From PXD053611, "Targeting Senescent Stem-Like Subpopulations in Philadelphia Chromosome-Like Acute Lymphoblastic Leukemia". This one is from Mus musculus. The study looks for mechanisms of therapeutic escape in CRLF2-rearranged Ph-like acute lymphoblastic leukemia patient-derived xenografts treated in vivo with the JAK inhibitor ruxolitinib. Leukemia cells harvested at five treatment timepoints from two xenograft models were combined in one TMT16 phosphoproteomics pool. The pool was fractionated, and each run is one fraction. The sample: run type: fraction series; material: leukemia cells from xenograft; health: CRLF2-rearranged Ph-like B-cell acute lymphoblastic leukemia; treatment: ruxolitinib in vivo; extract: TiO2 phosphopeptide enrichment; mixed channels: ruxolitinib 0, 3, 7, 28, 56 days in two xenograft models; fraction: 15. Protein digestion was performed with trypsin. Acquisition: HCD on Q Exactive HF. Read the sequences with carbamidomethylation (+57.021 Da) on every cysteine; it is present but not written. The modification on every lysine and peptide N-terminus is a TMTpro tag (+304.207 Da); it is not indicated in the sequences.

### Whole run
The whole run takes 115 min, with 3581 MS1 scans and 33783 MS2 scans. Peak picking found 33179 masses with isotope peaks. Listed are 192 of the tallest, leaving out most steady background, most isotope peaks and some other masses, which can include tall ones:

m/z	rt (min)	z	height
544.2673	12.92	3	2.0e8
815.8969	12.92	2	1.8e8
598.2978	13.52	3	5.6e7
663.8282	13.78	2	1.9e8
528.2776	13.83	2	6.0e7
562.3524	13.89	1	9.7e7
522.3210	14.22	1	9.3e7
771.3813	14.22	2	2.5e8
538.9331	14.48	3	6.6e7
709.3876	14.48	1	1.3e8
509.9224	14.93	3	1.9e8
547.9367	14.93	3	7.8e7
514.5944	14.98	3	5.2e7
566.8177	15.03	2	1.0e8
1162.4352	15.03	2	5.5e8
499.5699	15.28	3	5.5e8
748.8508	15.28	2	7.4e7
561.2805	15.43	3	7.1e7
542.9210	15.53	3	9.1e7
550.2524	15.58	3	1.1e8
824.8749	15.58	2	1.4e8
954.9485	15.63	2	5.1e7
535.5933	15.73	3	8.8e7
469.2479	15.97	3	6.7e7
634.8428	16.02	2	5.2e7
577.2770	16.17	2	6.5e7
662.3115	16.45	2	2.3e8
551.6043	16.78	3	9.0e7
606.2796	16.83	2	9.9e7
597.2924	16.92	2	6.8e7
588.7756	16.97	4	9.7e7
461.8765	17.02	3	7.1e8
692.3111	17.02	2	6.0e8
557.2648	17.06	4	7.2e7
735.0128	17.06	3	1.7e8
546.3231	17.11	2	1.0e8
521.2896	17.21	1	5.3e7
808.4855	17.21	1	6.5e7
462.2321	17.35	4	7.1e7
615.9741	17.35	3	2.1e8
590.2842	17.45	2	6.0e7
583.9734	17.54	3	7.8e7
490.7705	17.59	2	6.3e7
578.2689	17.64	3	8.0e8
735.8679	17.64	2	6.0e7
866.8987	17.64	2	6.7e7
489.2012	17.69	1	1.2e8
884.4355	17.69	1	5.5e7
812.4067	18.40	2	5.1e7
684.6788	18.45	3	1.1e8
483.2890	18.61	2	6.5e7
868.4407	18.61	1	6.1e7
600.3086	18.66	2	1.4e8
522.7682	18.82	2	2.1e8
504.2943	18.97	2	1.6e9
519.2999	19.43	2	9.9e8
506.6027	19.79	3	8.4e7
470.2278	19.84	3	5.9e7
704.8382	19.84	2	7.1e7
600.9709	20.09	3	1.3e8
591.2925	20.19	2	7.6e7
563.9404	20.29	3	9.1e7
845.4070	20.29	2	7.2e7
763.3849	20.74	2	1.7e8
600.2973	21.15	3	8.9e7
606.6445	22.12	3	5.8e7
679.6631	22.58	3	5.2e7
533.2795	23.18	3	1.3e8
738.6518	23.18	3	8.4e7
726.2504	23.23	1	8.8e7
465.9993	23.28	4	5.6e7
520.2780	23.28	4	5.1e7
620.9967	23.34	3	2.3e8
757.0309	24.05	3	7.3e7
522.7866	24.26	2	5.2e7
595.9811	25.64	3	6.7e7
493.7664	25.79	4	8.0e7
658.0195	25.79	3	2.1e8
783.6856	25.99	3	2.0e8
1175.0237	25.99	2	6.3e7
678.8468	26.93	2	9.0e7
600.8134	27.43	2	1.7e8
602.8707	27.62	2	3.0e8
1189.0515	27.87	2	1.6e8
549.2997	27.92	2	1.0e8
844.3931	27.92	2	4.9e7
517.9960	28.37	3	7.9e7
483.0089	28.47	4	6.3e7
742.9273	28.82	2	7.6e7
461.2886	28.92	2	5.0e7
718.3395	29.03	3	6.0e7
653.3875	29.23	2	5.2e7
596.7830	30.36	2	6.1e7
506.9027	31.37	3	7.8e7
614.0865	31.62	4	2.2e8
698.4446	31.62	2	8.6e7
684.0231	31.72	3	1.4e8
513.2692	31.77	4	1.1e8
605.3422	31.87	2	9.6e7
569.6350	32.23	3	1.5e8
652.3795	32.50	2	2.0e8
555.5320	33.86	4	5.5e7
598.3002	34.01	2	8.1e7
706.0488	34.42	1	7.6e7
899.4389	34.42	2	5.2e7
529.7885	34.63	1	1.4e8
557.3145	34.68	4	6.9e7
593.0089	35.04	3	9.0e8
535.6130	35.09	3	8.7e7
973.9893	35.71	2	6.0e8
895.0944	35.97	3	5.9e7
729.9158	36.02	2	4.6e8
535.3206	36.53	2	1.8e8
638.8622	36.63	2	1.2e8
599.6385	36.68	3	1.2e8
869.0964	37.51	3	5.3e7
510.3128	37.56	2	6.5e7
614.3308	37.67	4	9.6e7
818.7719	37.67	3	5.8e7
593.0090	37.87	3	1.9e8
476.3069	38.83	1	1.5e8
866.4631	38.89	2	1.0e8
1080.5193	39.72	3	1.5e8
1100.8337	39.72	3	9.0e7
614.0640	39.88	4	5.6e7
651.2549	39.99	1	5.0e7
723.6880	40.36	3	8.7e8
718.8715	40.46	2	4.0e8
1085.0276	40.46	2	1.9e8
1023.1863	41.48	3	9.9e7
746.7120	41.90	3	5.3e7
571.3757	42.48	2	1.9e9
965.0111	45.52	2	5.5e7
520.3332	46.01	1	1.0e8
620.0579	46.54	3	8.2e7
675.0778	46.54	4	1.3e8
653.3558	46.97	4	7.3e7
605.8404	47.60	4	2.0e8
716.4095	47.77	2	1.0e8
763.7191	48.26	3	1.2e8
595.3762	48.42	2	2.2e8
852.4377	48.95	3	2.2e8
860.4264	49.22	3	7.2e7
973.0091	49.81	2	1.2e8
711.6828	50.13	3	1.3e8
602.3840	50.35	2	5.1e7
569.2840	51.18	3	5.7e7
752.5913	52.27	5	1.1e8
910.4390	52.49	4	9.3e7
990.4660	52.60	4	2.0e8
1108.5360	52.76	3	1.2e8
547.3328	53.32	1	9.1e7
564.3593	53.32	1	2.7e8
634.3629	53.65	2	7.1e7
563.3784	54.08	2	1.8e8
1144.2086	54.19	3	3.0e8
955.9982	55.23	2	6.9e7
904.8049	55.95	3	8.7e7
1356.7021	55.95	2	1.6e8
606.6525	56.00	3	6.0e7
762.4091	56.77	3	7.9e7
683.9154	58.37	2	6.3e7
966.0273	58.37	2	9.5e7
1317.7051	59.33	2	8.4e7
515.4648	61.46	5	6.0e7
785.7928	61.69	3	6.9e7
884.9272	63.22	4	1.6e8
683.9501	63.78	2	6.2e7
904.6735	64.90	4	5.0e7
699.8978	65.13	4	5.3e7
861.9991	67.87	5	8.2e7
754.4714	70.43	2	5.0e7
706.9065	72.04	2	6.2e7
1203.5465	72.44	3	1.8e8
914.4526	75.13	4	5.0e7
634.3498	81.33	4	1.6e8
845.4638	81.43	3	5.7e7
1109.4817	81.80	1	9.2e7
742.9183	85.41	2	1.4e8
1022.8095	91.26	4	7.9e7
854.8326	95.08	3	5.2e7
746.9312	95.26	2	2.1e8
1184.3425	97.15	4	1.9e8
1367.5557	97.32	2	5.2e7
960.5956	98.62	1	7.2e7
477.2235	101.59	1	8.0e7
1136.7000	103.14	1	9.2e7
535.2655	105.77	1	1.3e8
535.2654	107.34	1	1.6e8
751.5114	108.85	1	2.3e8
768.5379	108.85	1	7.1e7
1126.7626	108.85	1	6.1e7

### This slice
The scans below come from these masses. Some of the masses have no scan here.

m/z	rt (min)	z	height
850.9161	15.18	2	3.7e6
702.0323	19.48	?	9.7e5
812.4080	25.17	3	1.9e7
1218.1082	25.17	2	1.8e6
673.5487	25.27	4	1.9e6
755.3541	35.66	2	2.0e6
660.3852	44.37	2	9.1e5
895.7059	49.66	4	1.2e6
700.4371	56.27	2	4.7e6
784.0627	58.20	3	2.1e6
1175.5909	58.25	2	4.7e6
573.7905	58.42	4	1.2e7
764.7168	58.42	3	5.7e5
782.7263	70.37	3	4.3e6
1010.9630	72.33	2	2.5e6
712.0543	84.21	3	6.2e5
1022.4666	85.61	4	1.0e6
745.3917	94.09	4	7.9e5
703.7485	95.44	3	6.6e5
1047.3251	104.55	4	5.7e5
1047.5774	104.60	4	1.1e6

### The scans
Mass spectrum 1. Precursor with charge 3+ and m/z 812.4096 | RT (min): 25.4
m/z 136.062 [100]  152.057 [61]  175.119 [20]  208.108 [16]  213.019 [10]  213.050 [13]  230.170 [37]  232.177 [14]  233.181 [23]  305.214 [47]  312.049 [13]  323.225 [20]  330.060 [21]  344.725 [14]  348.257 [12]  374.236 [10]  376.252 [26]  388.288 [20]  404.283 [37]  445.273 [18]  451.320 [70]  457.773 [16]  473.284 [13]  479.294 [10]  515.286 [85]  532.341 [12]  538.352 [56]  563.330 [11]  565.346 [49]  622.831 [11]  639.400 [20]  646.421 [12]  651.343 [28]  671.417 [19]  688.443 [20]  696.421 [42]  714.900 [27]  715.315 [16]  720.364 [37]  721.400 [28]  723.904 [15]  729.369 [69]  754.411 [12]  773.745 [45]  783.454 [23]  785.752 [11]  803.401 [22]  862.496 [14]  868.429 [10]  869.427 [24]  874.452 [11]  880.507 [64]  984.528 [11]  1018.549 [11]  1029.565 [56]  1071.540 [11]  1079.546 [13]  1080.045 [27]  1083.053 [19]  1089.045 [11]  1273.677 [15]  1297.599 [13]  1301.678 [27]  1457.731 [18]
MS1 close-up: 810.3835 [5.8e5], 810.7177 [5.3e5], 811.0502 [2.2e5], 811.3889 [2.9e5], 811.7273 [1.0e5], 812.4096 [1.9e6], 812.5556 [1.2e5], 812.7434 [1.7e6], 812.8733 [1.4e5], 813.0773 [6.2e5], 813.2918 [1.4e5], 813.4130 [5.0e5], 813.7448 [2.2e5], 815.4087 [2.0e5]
What each peak is:
451.320 → y1+ +K
538.352 → y2+ +S
639.400 → y3+ +T
696.421 → y4+ +G
783.454 → y5+ +S
880.507 → y6+ +P
404.283 → b1+ +V
532.341 → b2+ +Q
688.443 → b3+ +R
344.725 → b3++
457.773 → b5++ +PE
1029.565 → b6+ +D
515.286 → b6++
622.831 → b9++ +ASG
1301.678 → b10+ +G
651.343 → b10++
862.496 → y6-H2O+
671.417 → b3-NH3+
1457.731 → b12-H3PO4+
729.369 → b12-H3PO4++
1273.677 → a10+
305.214 → intact tag
Putative peptide: VQRPEDASGGSS(ph)PSGTSK
Conf.: highly likely, 90%
Other contenders: VQRPEDASGGS(ph)SPSGTSK, less likely, 5%
The site of the modification is ambiguous.

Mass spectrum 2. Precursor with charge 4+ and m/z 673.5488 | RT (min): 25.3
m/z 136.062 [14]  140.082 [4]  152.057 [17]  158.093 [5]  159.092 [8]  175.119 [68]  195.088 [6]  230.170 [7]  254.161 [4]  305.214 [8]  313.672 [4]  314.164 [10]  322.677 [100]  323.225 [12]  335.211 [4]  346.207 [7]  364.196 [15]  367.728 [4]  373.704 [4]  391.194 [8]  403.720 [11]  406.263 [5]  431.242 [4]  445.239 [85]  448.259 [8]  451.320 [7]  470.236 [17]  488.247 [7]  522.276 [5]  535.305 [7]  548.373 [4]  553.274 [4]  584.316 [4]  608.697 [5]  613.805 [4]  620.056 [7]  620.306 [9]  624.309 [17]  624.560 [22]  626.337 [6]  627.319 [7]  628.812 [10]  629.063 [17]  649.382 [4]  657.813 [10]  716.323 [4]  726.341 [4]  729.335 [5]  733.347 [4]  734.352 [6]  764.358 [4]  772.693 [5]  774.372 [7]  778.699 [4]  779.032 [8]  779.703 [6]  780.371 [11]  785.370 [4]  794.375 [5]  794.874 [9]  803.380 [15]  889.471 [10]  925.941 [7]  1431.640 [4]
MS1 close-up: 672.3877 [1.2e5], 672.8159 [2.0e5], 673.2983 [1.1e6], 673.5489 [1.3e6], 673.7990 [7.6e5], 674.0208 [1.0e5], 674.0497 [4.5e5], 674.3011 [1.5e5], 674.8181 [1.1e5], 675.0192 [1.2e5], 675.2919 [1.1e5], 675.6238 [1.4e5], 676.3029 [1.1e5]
What each peak is:
175.119 → y1+ +R
391.194 → y3+ +TD
322.677 → y5++ +PR
406.263 → b1+ +T
535.305 → b2+ +E
346.207 → b3++ +R
403.720 → b4++ +D
158.093 → y1-NH3+
626.337 → y5-H2O+
627.319 → y5-NH3+
313.672 → y5-H2O++
314.164 → y5-NH3++
364.196 → y6-H3PO4++
657.813 → y12-H3PO4++
726.341 → y13-H3PO4++
803.380 → y15-H3PO4++
889.471 → b5-H3PO4+
445.239 → b5-H3PO4++
522.276 → b7-H3PO4++
195.088 → GH internal
254.161 → PR internal
470.236 → PRTD internal
159.092 → immonium W
305.214 → intact tag
Putative peptide: TERDT(ph)PGHGSGWAET(ph)PRTDR at M+1
Conf.: almost certain, 98%

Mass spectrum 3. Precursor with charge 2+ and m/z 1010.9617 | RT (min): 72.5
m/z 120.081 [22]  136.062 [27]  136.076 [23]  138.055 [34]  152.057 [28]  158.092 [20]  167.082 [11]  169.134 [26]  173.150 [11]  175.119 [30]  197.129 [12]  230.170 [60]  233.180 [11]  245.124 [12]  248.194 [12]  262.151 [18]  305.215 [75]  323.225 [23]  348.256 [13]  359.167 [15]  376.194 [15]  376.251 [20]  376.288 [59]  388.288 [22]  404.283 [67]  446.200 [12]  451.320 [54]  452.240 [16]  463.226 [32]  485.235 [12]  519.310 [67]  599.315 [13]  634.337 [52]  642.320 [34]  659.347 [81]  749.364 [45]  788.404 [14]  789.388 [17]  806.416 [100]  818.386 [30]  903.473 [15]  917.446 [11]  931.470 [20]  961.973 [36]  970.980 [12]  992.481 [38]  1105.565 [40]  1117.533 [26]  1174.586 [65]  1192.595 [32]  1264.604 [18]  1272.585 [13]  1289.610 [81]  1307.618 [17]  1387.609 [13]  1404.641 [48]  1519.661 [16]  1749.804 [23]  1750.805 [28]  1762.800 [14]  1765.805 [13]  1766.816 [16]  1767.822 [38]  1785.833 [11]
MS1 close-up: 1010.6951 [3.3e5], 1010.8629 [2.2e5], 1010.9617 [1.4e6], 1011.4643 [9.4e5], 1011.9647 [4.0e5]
What each peak is:
175.119 → y1+ +R
262.151 → y2+ +S
376.194 → y3+ +N
463.226 → y4+ +S
659.347 → y6+ +PV
806.416 → y7+ +F
992.481 → y9+ +GE
1105.565 → y10+ +L
404.283 → b1+ +V
519.310 → b2+ +D
634.337 → b3+ +D
749.364 → b4+ +D
158.092 → y1-NH3+
245.124 → y2-NH3+
359.167 → y3-NH3+
446.200 → y4-NH3+
642.320 → y6-NH3+
788.404 → y7-H2O+
789.388 → y7-NH3+
917.446 → y8-H2O+
1174.586 → y11-H3PO4+
1289.610 → y12-H3PO4+
1404.641 → y13-H3PO4+
1519.661 → y14-H3PO4+
818.386 → b5-H3PO4+
931.470 → b6-H3PO4+
1117.533 → b8-H3PO4+
1264.604 → b9-H3PO4+
376.288 → a1+
961.973 → prec-H3PO4++
169.134 → PV-CO internal
197.129 → PV internal
485.235 → PVSNS internal
120.081 → immonium F
305.215 → intact tag
Putative peptide: VDDDS(ph)LGEFPVSNSR
Conf.: almost certain, 99%

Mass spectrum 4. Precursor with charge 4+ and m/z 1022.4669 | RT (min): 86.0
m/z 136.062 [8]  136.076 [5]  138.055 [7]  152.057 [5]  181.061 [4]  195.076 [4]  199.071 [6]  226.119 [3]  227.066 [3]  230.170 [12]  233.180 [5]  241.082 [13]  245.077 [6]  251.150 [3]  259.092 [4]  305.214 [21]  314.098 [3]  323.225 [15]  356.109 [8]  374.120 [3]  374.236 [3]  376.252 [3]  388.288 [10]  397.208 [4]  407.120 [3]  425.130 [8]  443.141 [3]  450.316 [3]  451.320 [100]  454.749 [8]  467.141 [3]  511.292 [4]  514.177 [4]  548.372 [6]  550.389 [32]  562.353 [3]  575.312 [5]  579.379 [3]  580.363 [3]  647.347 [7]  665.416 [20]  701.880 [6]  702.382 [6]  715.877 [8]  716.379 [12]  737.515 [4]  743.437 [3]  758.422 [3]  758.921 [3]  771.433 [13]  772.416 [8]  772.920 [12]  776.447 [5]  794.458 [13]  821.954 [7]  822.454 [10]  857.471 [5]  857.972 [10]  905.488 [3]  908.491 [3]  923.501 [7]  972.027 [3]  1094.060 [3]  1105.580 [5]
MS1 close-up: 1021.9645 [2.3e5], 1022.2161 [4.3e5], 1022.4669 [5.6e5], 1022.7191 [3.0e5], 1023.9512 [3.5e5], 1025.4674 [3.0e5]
What each peak is: none
Putative peptide: no reliable match

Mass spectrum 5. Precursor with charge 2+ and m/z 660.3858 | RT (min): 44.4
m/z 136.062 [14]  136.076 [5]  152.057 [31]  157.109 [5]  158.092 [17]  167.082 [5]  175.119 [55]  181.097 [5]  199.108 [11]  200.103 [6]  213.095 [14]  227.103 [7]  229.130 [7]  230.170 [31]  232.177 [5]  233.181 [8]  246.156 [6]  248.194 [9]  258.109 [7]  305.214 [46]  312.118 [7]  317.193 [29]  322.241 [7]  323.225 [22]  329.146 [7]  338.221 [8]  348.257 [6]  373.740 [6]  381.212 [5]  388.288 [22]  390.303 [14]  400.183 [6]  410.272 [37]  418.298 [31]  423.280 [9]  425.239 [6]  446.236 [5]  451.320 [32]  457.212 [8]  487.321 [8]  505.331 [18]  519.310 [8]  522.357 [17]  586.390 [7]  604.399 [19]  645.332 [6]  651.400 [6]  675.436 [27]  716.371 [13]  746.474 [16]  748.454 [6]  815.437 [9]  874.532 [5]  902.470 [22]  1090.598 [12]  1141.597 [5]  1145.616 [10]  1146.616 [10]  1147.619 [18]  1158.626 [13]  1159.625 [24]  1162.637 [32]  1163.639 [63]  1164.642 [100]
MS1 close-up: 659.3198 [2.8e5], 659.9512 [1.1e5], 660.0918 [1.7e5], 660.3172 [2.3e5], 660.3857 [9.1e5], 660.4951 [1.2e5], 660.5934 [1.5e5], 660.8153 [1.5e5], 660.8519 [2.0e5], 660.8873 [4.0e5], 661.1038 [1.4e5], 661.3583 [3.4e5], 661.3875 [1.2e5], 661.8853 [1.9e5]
What each peak is:
175.119 → y1+ +R
246.156 → y2+ +A
317.193 → y3+ +A
446.236 → y4+ +E
645.332 → y6+ +AQ
716.371 → y7+ +A
815.437 → y8+ +V
902.470 → y9+ +S
418.298 → b1+ +L
505.331 → b2+ +S
604.399 → b3+ +V
675.436 → b4+ +A
746.474 → b5+ +A
874.532 → b6+ +Q
157.109 → y1-H2O+
158.092 → y1-NH3+
229.130 → y2-NH3+
487.321 → b2-H2O+
586.390 → b3-H2O+
390.303 → a1+
329.146 → AQE internal
400.183 → AAQE internal
305.214 → intact tag
Putative peptide: LSVAAQEAAR
Conf.: almost certain, 99%

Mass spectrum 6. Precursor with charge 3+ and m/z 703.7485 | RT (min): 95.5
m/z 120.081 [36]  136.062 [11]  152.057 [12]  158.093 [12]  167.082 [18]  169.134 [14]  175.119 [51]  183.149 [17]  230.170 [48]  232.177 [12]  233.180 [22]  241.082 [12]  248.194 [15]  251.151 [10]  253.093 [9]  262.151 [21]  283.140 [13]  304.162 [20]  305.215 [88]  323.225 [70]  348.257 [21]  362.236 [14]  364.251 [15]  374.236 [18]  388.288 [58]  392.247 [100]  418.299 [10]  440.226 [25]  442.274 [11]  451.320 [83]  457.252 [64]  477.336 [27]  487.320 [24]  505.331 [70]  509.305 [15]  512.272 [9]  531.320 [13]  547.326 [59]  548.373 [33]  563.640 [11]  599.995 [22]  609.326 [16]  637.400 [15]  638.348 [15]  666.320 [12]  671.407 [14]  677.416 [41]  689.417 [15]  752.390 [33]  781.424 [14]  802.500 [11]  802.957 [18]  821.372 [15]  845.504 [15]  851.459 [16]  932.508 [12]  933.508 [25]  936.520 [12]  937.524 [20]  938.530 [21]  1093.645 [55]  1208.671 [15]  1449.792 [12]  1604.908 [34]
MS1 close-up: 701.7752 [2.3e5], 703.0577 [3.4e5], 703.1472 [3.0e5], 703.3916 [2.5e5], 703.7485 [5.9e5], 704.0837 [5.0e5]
What each peak is:
175.119 → y1+ +R
457.252 → y4+ +PGQ
1093.645 → y7+ +GFK
547.326 → y7++
1208.671 → y8+ +D
1604.908 → y12+
802.957 → y12++
392.247 → b1+ +S
505.331 → b2+ +I
689.417 → b4+ +PS
802.500 → b5+ +L
158.093 → y1-NH3+
440.226 → y4-NH3+
487.320 → b2-H2O+
671.407 → b4-H2O+
364.251 → a1+
477.336 → a2+
283.140 → PGQ internal
512.272 → PSLVD internal
637.400 → GFK internal
120.081 → immonium F
305.215 → intact tag
Putative peptide: SIPSLVDGFKPGQR
Conf.: almost certain, 99%

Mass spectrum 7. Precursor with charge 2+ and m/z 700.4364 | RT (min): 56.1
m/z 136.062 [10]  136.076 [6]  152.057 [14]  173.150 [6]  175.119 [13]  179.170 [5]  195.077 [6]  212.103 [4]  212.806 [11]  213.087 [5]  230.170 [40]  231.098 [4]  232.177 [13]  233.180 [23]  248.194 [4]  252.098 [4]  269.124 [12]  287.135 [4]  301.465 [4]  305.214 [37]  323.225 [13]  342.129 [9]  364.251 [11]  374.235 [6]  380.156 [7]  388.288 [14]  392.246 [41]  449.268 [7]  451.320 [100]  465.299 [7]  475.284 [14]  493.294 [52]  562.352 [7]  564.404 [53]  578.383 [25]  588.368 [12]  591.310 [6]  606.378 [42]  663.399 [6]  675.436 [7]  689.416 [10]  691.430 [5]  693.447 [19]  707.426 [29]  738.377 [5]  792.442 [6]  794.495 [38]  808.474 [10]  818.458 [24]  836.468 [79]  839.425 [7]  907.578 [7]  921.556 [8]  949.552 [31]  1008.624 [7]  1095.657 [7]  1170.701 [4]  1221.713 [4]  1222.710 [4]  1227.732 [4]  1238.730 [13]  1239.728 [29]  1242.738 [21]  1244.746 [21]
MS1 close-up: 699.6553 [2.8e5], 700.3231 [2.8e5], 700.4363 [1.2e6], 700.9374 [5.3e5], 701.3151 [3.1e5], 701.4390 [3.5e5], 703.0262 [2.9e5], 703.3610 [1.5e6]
What each peak is:
451.320 → y1+ +K
564.404 → y2+ +L
693.447 → y3+ +E
794.495 → y4+ +T
907.578 → y5+ +L
1008.624 → y6+ +T
392.246 → b1+ +S
493.294 → b2+ +T
606.378 → b3+ +L
707.426 → b4+ +T
836.468 → b5+ +E
949.552 → b6+ +L
675.436 → y3-H2O+
475.284 → b2-H2O+
588.368 → b3-H2O+
689.416 → b4-H2O+
818.458 → b5-H2O+
364.251 → a1+
465.299 → a2+
578.383 → a3+
808.474 → a5+
921.556 → a6+
691.430 → prec-H2O++
213.087 → TE-H2O internal
231.098 → TE internal
305.214 → intact tag
Putative peptide: STLTELK
Conf.: almost certain, 99%

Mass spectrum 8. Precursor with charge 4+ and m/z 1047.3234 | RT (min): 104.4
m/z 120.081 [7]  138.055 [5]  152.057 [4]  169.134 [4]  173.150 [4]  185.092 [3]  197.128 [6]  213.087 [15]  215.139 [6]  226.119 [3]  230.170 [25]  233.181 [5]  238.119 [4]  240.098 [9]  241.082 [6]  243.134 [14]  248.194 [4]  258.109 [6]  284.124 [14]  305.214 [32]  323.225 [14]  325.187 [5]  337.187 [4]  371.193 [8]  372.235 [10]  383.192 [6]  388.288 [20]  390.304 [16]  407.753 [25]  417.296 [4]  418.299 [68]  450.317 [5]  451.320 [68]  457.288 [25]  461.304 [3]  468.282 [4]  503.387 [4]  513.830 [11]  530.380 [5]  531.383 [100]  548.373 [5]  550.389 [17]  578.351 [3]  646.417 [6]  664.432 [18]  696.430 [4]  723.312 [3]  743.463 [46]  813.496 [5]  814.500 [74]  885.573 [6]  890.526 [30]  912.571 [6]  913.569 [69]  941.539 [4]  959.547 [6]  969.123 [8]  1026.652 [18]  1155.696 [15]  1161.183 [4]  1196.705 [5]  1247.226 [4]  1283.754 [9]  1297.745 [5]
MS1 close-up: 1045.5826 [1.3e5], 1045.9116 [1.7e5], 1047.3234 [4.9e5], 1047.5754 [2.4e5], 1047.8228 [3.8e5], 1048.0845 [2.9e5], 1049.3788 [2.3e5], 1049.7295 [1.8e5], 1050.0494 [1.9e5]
What each peak is:
451.320 → y1+ +K
550.389 → y2+ +V
664.432 → y3+ +N
890.526 → y5+ +PE
418.299 → b1+ +L
531.383 → b2+ +L
743.463 → b4+ +PD
814.500 → b5+ +A
913.569 → b6+ +V
1026.652 → b7+ +L
1155.696 → b8+ +E
1283.754 → b9+ +Q
646.417 → y3-H2O+
959.547 → y6-H3PO4+
696.430 → y7-H3PO4++
969.123 → y9-H3PO4++
390.304 → a1+
503.387 → a2+
885.573 → a6+
185.092 → PD-CO internal
197.128 → LT-H2O internal
213.087 → PD internal
215.139 → LT internal
240.098 → EQ-H2O internal
243.134 → LE internal
258.109 → EQ internal
284.124 → PDA internal
371.193 → LEQ internal
383.192 → PDAV internal
305.214 → intact tag
Putative peptide: LLPDAVLEQLTTAS(ph)EADIKKS(ph)PENVK
Conf.: about even, 40%
Other contenders: LLPDAVLEQLT(ph)TASEADIKKS(ph)PENVK, less likely, 30%; LLPDAVLEQLTT(ph)ASEADIKKS(ph)PENVK, less likely, 25%
The site of the modification is ambiguous.

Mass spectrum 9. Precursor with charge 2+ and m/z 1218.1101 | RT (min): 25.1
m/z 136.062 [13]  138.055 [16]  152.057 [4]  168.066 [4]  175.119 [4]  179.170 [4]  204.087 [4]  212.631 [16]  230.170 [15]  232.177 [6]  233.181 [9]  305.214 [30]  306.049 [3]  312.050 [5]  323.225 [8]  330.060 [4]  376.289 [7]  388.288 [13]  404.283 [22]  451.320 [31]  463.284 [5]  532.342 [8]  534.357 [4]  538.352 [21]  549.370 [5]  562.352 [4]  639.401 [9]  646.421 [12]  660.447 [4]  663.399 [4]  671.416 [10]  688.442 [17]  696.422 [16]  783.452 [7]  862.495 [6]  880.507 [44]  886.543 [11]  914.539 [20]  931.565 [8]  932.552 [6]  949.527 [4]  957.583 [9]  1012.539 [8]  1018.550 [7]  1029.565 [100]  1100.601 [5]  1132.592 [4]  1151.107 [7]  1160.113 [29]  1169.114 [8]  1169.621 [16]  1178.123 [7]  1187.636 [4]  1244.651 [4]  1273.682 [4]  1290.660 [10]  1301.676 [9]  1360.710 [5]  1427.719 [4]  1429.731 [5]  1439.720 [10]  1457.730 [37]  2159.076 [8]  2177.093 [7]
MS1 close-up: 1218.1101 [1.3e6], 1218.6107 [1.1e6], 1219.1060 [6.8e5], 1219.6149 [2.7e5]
Same neutral mass as scan 1, in a different charge state and at about the same time. The peaks in common include scan 1's b6+, b10+, y1+, y2+, y3+, y4+, y5+ and y6+.
What each peak is:
451.320 → y1+ +K
538.352 → y2+ +S
639.401 → y3+ +T
696.422 → y4+ +G
783.452 → y5+ +S
880.507 → y6+ +P
404.283 → b1+ +V
532.342 → b2+ +Q
688.442 → b3+ +R
914.539 → b5+ +PE
1029.565 → b6+ +D
1100.601 → b7+ +A
1187.636 → b8+ +S
1244.651 → b9+ +G
1301.676 → b10+ +G
862.495 → y6-H2O+
949.527 → y7-H3PO4+
671.416 → b3-NH3+
1012.539 → b6-NH3+
1169.621 → b8-H2O+
1457.730 → b12-H3PO4+
376.289 → a1+
660.447 → a3+
886.543 → a5+
1273.682 → a10+
1169.114 → prec-H3PO4++
305.214 → intact tag
Putative peptide: VQRPEDASGGSS(ph)PSGTSK
Conf.: almost certain, 98%

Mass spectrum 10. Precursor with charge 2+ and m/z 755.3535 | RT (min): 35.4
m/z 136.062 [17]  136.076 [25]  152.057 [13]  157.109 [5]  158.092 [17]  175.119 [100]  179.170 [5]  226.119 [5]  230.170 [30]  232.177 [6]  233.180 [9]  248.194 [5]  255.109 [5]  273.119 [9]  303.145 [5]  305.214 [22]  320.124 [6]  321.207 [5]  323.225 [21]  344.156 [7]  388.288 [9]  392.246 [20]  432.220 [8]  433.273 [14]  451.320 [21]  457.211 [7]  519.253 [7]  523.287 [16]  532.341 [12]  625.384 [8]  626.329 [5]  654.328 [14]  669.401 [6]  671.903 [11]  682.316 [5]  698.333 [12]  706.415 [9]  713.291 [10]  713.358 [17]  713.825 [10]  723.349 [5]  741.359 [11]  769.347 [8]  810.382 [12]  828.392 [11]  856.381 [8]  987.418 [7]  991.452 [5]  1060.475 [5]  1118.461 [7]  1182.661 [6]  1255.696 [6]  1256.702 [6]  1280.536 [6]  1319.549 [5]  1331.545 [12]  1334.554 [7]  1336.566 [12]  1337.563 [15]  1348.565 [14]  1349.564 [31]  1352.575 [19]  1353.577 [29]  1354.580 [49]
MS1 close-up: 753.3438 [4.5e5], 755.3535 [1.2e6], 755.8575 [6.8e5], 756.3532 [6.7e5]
What each peak is:
175.119 → y1+ +R
432.220 → y4+ +AAD
519.253 → y5+ +S
682.316 → y6+ +Y
769.347 → y7+ +S
856.381 → y8+ +S
987.418 → y9+ +M
1118.461 → y10+ +M
392.246 → b1+ +S
523.287 → b2+ +M
654.328 → b3+ +M
741.359 → b4+ +S
828.392 → b5+ +S
991.452 → b6+ +Y
157.109 → y1-H2O+
158.092 → y1-NH3+
273.119 → y2-NH3+
344.156 → y3-NH3+
723.349 → b4-H2O+
810.382 → b5-H2O+
1060.475 → b7-H2O+
626.329 → a3+
136.076 → immonium Y
305.214 → intact tag
Putative peptide: SMMSSYSAADR
Conf.: almost certain, 99%

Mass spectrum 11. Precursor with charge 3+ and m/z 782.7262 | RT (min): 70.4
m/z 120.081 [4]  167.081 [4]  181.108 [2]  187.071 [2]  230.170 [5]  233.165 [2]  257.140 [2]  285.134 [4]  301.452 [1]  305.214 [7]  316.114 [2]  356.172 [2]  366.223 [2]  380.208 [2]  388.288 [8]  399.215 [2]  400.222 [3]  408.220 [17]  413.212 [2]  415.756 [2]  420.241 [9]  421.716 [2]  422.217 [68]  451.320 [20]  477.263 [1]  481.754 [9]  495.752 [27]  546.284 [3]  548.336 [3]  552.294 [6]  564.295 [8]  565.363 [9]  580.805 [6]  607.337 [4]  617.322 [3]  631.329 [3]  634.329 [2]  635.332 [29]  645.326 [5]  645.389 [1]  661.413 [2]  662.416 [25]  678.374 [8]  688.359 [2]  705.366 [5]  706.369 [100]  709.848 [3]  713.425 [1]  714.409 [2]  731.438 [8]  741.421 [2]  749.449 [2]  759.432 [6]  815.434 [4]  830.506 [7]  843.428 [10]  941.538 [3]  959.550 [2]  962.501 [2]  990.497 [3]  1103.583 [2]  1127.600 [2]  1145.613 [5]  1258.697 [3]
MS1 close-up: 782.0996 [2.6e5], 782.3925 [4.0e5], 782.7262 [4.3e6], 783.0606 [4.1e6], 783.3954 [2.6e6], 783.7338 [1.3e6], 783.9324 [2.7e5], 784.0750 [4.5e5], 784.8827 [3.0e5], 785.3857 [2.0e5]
What each peak is:
451.320 → y1+ +K
565.363 → y2+ +N
662.416 → y3+ +P
420.241 → b1+ +D
477.263 → b2+ +G
564.295 → b3+ +S
635.332 → b4+ +A
706.369 → b5+ +A
843.428 → b6+ +H
422.217 → b6++
990.497 → b7+ +F
495.752 → b7++
1103.583 → b8+ +L
552.294 → b8++
580.805 → b9++ +G
645.326 → b10++ +E
709.848 → b11++ +E
548.336 → y2-NH3+
645.389 → y3-NH3+
731.438 → y4-H3PO4+
366.223 → y4-H3PO4++
830.506 → y5-H3PO4+
415.756 → y5-H3PO4++
959.550 → y6-H3PO4+
1145.613 → y8-H3PO4+
1258.697 → y9-H3PO4+
546.284 → b3-H2O+
617.322 → b4-H2O+
688.359 → b5-H2O+
413.212 → b6-H2O++
607.337 → a4+
678.374 → a5+
815.434 → a6+
962.501 → a7+
187.071 → GE internal
257.140 → HF-CO internal
285.134 → HF internal
316.114 → GEE internal
356.172 → AHF internal
120.081 → immonium F
305.214 → intact tag
Putative peptide: DGSAAHFLGEEVS(ph)PNK
Conf.: almost certain, 99%

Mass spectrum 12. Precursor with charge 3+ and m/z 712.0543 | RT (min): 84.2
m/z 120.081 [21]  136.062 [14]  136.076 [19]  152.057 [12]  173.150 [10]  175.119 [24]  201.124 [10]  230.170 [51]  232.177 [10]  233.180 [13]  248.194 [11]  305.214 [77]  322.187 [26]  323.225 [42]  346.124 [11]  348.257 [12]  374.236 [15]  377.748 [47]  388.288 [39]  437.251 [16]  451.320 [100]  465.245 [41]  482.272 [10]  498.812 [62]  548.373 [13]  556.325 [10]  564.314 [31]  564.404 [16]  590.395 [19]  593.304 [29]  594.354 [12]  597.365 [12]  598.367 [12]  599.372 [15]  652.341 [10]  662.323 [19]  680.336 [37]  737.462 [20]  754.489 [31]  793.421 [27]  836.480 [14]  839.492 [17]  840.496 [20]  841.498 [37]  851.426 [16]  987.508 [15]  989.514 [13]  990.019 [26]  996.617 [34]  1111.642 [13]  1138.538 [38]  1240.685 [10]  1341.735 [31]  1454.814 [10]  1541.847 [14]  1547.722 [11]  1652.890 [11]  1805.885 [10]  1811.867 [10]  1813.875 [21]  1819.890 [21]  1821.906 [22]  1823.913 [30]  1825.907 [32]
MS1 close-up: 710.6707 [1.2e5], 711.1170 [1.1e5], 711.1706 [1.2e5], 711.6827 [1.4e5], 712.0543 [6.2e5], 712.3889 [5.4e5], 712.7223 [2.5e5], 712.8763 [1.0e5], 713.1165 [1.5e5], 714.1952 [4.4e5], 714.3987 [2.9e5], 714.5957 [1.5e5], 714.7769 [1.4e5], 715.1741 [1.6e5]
What each peak is:
451.320 → y1+ +K
754.489 → y3+ +FR
377.748 → y3++
996.617 → y5+ +LE
498.812 → y5++
1111.642 → y6+ +D
556.325 → y6++
1240.685 → y7+ +E
1341.735 → y8+ +T
1454.814 → y9+ +L
1541.847 → y10+ +S
465.245 → b1+ +C
593.304 → b2+ +Q
680.336 → b3+ +S
793.421 → b4+ +L
1138.538 → b7+ +TED
590.395 → y2-NH3+
737.462 → y3-NH3+
1652.890 → y11-NH3+
662.323 → b3-H2O+
437.251 → a1+
652.341 → a3+
201.124 → SL internal
346.124 → TED internal
120.081 → immonium F
305.214 → intact tag
Putative peptide: CQSLTEDLEFRK
Conf.: almost certain, 99%

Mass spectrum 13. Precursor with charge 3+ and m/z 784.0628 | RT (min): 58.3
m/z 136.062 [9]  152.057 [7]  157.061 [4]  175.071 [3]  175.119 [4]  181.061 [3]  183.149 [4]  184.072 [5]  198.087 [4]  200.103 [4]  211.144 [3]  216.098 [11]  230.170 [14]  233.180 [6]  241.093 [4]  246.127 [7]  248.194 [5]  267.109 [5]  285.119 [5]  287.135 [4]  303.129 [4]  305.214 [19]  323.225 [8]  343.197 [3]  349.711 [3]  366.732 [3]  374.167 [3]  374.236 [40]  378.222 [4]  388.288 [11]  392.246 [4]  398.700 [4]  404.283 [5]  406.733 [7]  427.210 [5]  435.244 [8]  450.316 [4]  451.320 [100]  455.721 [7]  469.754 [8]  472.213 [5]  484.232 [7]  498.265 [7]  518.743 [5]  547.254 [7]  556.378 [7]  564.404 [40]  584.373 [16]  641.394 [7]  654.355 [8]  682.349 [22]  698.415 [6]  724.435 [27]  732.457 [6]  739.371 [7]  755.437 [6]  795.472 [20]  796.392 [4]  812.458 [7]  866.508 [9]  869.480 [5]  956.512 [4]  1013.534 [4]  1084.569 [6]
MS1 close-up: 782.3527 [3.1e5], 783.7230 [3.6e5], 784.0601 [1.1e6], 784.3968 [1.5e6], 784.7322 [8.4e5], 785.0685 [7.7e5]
What each peak is:
451.320 → y1+ +K
564.404 → y2+ +L
724.435 → y3+ +C
795.472 → y4+ +A
866.508 → y5+ +A
472.213 → b1+ +S(ph)
682.349 → b3+ +PL
739.371 → b4+ +G
796.392 → b5+ +G
584.373 → b3-H3PO4+
641.394 → b4-H3PO4+
698.415 → b5-H3PO4+
755.437 → b6-H3PO4+
812.458 → b7-H3PO4+
869.480 → b8-H3PO4+
956.512 → b9-H3PO4+
1013.534 → b10-H3PO4+
1084.569 → b11-H3PO4+
654.355 → a3+
157.061 → SS-H2O internal
175.071 → SS internal
183.149 → PL-CO internal
198.087 → SQ-H2O internal
200.103 → QA internal
211.144 → PL internal
216.098 → SQ internal
285.119 → SSQ-H2O internal
287.135 → SQA internal
303.129 → SSQ internal
374.167 → ASSQ internal
305.214 → intact tag
Putative peptide: S(ph)PLGGGGGSGASSQAACLK
Conf.: almost certain, 99%

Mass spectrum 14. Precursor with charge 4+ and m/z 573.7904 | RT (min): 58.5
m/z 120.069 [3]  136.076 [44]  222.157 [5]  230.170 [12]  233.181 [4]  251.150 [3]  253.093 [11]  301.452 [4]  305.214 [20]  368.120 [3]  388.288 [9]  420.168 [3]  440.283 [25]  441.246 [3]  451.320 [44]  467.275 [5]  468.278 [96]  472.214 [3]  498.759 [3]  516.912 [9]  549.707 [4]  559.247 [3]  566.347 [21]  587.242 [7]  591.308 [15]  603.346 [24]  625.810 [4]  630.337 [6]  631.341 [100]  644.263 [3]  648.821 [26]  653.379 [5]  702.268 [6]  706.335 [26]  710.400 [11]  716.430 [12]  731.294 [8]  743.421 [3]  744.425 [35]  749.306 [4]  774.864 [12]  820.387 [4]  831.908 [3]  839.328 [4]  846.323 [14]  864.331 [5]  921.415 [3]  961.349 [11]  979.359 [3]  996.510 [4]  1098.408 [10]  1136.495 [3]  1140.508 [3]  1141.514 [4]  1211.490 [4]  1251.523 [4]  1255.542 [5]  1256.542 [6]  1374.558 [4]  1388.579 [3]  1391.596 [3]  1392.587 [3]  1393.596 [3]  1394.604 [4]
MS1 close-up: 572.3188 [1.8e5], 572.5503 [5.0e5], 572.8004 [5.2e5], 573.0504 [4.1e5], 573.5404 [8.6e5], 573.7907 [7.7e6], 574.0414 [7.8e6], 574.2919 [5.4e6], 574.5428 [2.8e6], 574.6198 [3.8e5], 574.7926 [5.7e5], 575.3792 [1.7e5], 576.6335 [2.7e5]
What each peak is:
451.320 → y1+ +K
566.347 → y2+ +D
653.379 → y3+ +S
710.400 → y4+ +G
591.308 → y8++
648.821 → y9++ +D
706.335 → y10++ +D
774.864 → y11++ +H
516.912 → y11+++
468.278 → b1+ +Y
631.341 → b2+ +Y
744.425 → b3+ +L
441.246 → b4++ +H
996.510 → b5+ +D
498.759 → b5++
820.387 → b11++
921.415 → b13++ +SD
625.810 → b7-NH3++
440.283 → a1+
603.346 → a2+
716.430 → a3+
251.150 → LH internal
253.093 → HD internal
368.120 → HDD internal
472.214 → REGE internal
136.076 → immonium Y
305.214 → intact tag
Putative peptide: YYLHDDREGEGSDK
Conf.: almost certain, 99%

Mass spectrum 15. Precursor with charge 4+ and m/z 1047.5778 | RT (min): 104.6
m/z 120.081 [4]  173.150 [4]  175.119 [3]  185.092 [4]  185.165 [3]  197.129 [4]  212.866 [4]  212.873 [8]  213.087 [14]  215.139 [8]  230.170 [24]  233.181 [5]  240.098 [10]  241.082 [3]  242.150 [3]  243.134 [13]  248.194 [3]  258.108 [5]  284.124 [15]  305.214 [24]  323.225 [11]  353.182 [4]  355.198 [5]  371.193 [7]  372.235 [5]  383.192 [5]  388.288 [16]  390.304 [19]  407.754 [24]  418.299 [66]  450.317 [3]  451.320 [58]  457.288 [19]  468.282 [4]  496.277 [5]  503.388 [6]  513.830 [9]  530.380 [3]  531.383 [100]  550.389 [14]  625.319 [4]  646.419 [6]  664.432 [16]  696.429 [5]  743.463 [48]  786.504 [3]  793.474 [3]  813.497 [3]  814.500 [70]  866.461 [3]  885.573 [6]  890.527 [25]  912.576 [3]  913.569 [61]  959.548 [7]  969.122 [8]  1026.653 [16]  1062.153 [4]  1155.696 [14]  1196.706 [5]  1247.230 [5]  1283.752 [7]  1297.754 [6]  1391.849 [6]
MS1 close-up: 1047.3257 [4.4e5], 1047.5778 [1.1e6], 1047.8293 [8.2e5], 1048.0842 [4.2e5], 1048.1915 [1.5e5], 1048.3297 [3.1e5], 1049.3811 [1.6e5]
What each peak is:
451.320 → y1+ +K
550.389 → y2+ +V
664.432 → y3+ +N
793.474 → y4+ +E
890.527 → y5+ +P
418.299 → b1+ +L
531.383 → b2+ +L
743.463 → b4+ +PD
814.500 → b5+ +A
913.569 → b6+ +V
1026.653 → b7+ +L
1155.696 → b8+ +E
1283.752 → b9+ +Q
646.419 → y3-H2O+
959.548 → y6-H3PO4+
1391.849 → y7-H3PO4+
696.429 → y7-H3PO4++
912.576 → y8-H3PO4++
969.122 → y9-H3PO4++
1062.153 → y11-H3PO4++
390.304 → a1+
503.388 → a2+
786.504 → a5+
885.573 → a6+
185.092 → PD-CO internal
197.129 → LT-H2O internal
213.087 → PD internal
215.139 → LT internal
240.098 → EQ-H2O internal
242.150 → QL internal
243.134 → LE internal
258.108 → EQ internal
284.124 → PDA internal
353.182 → LEQ-H2O internal
371.193 → LEQ internal
383.192 → PDAV internal
496.277 → PDAVL internal
625.319 → PDAVLE internal
305.214 → intact tag
Putative peptide: LLPDAVLEQLTTAS(ph)EADIKKS(ph)PENVK at M+1
Conf.: about even, 40%
Other contenders: LLPDAVLEQLT(ph)TASEADIKKS(ph)PENVK at M+1, less likely, 30%; LLPDAVLEQLTT(ph)ASEADIKKS(ph)PENVK at M+1, less likely, 25%
The site of the modification is ambiguous.

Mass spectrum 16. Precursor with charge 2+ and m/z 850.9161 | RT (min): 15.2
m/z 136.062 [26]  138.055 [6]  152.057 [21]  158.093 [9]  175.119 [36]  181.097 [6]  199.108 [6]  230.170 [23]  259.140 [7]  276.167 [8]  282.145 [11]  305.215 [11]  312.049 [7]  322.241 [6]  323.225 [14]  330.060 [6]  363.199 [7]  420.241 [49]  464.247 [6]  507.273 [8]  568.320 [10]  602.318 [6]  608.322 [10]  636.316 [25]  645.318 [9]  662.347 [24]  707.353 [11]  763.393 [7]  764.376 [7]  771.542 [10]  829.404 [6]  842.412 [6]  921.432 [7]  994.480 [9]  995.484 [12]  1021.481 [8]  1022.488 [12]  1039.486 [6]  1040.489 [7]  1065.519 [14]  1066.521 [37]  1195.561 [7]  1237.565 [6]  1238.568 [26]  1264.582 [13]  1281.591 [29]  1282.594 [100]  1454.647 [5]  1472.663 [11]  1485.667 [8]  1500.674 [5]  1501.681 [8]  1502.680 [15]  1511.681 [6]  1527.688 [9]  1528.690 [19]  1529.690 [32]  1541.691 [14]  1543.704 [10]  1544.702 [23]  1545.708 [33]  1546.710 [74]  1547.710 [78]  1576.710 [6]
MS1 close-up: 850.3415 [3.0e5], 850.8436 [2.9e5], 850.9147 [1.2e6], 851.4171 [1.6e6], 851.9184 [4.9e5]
What each peak is:
175.119 → y1+ +R
276.167 → y2+ +T
363.199 → y3+ +S
464.247 → y4+ +T
662.347 → y6+ +PT
763.393 → y7+ +T
994.480 → y10+ +GSS
1065.519 → y11+ +A
1281.591 → y13+ +SE
420.241 → b1+ +D
507.273 → b2+ +S
636.316 → b3+ +E
707.353 → b4+ +A
764.376 → b5+ +G
1039.486 → b8+ +SST
158.093 → y1-NH3+
259.140 → y2-NH3+
645.318 → y6-NH3+
1021.481 → b8-H2O+
608.322 → a3+
305.215 → intact tag
1040.489 → b8+ isotope
Putative peptide: DSEAGSSTPTTSTR
Conf.: almost certain, 99%

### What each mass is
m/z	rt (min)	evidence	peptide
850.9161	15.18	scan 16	DSEAGSSTPTTSTR
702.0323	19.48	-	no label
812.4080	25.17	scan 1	VQRPEDASGGSS(ph)PSGTSK (site uncertain)
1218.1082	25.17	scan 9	VQRPEDASGGSS(ph)PSGTSK
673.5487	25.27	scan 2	TERDT(ph)PGHGSGWAET(ph)PRTDR at M+1
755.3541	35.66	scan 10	SMMSSYSAADR
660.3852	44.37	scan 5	LSVAAQEAAR
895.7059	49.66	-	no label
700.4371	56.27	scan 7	STLTELK
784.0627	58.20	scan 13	S(ph)PLGGGGGSGASSQAACLK
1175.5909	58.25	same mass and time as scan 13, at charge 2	S(ph)PLGGGGGSGASSQAACLK
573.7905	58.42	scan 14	YYLHDDREGEGSDK
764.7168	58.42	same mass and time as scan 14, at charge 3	YYLHDDREGEGSDK
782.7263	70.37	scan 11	DGSAAHFLGEEVS(ph)PNK
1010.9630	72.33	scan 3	VDDDS(ph)LGEFPVSNSR
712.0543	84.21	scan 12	CQSLTEDLEFRK
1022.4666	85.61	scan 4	no label
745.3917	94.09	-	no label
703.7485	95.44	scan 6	SIPSLVDGFKPGQR
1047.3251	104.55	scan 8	LLPDAVLEQLTTAS(ph)EADIKKS(ph)PENVK (site uncertain)
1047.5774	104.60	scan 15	LLPDAVLEQLTTAS(ph)EADIKKS(ph)PENVK at M+1 (site uncertain)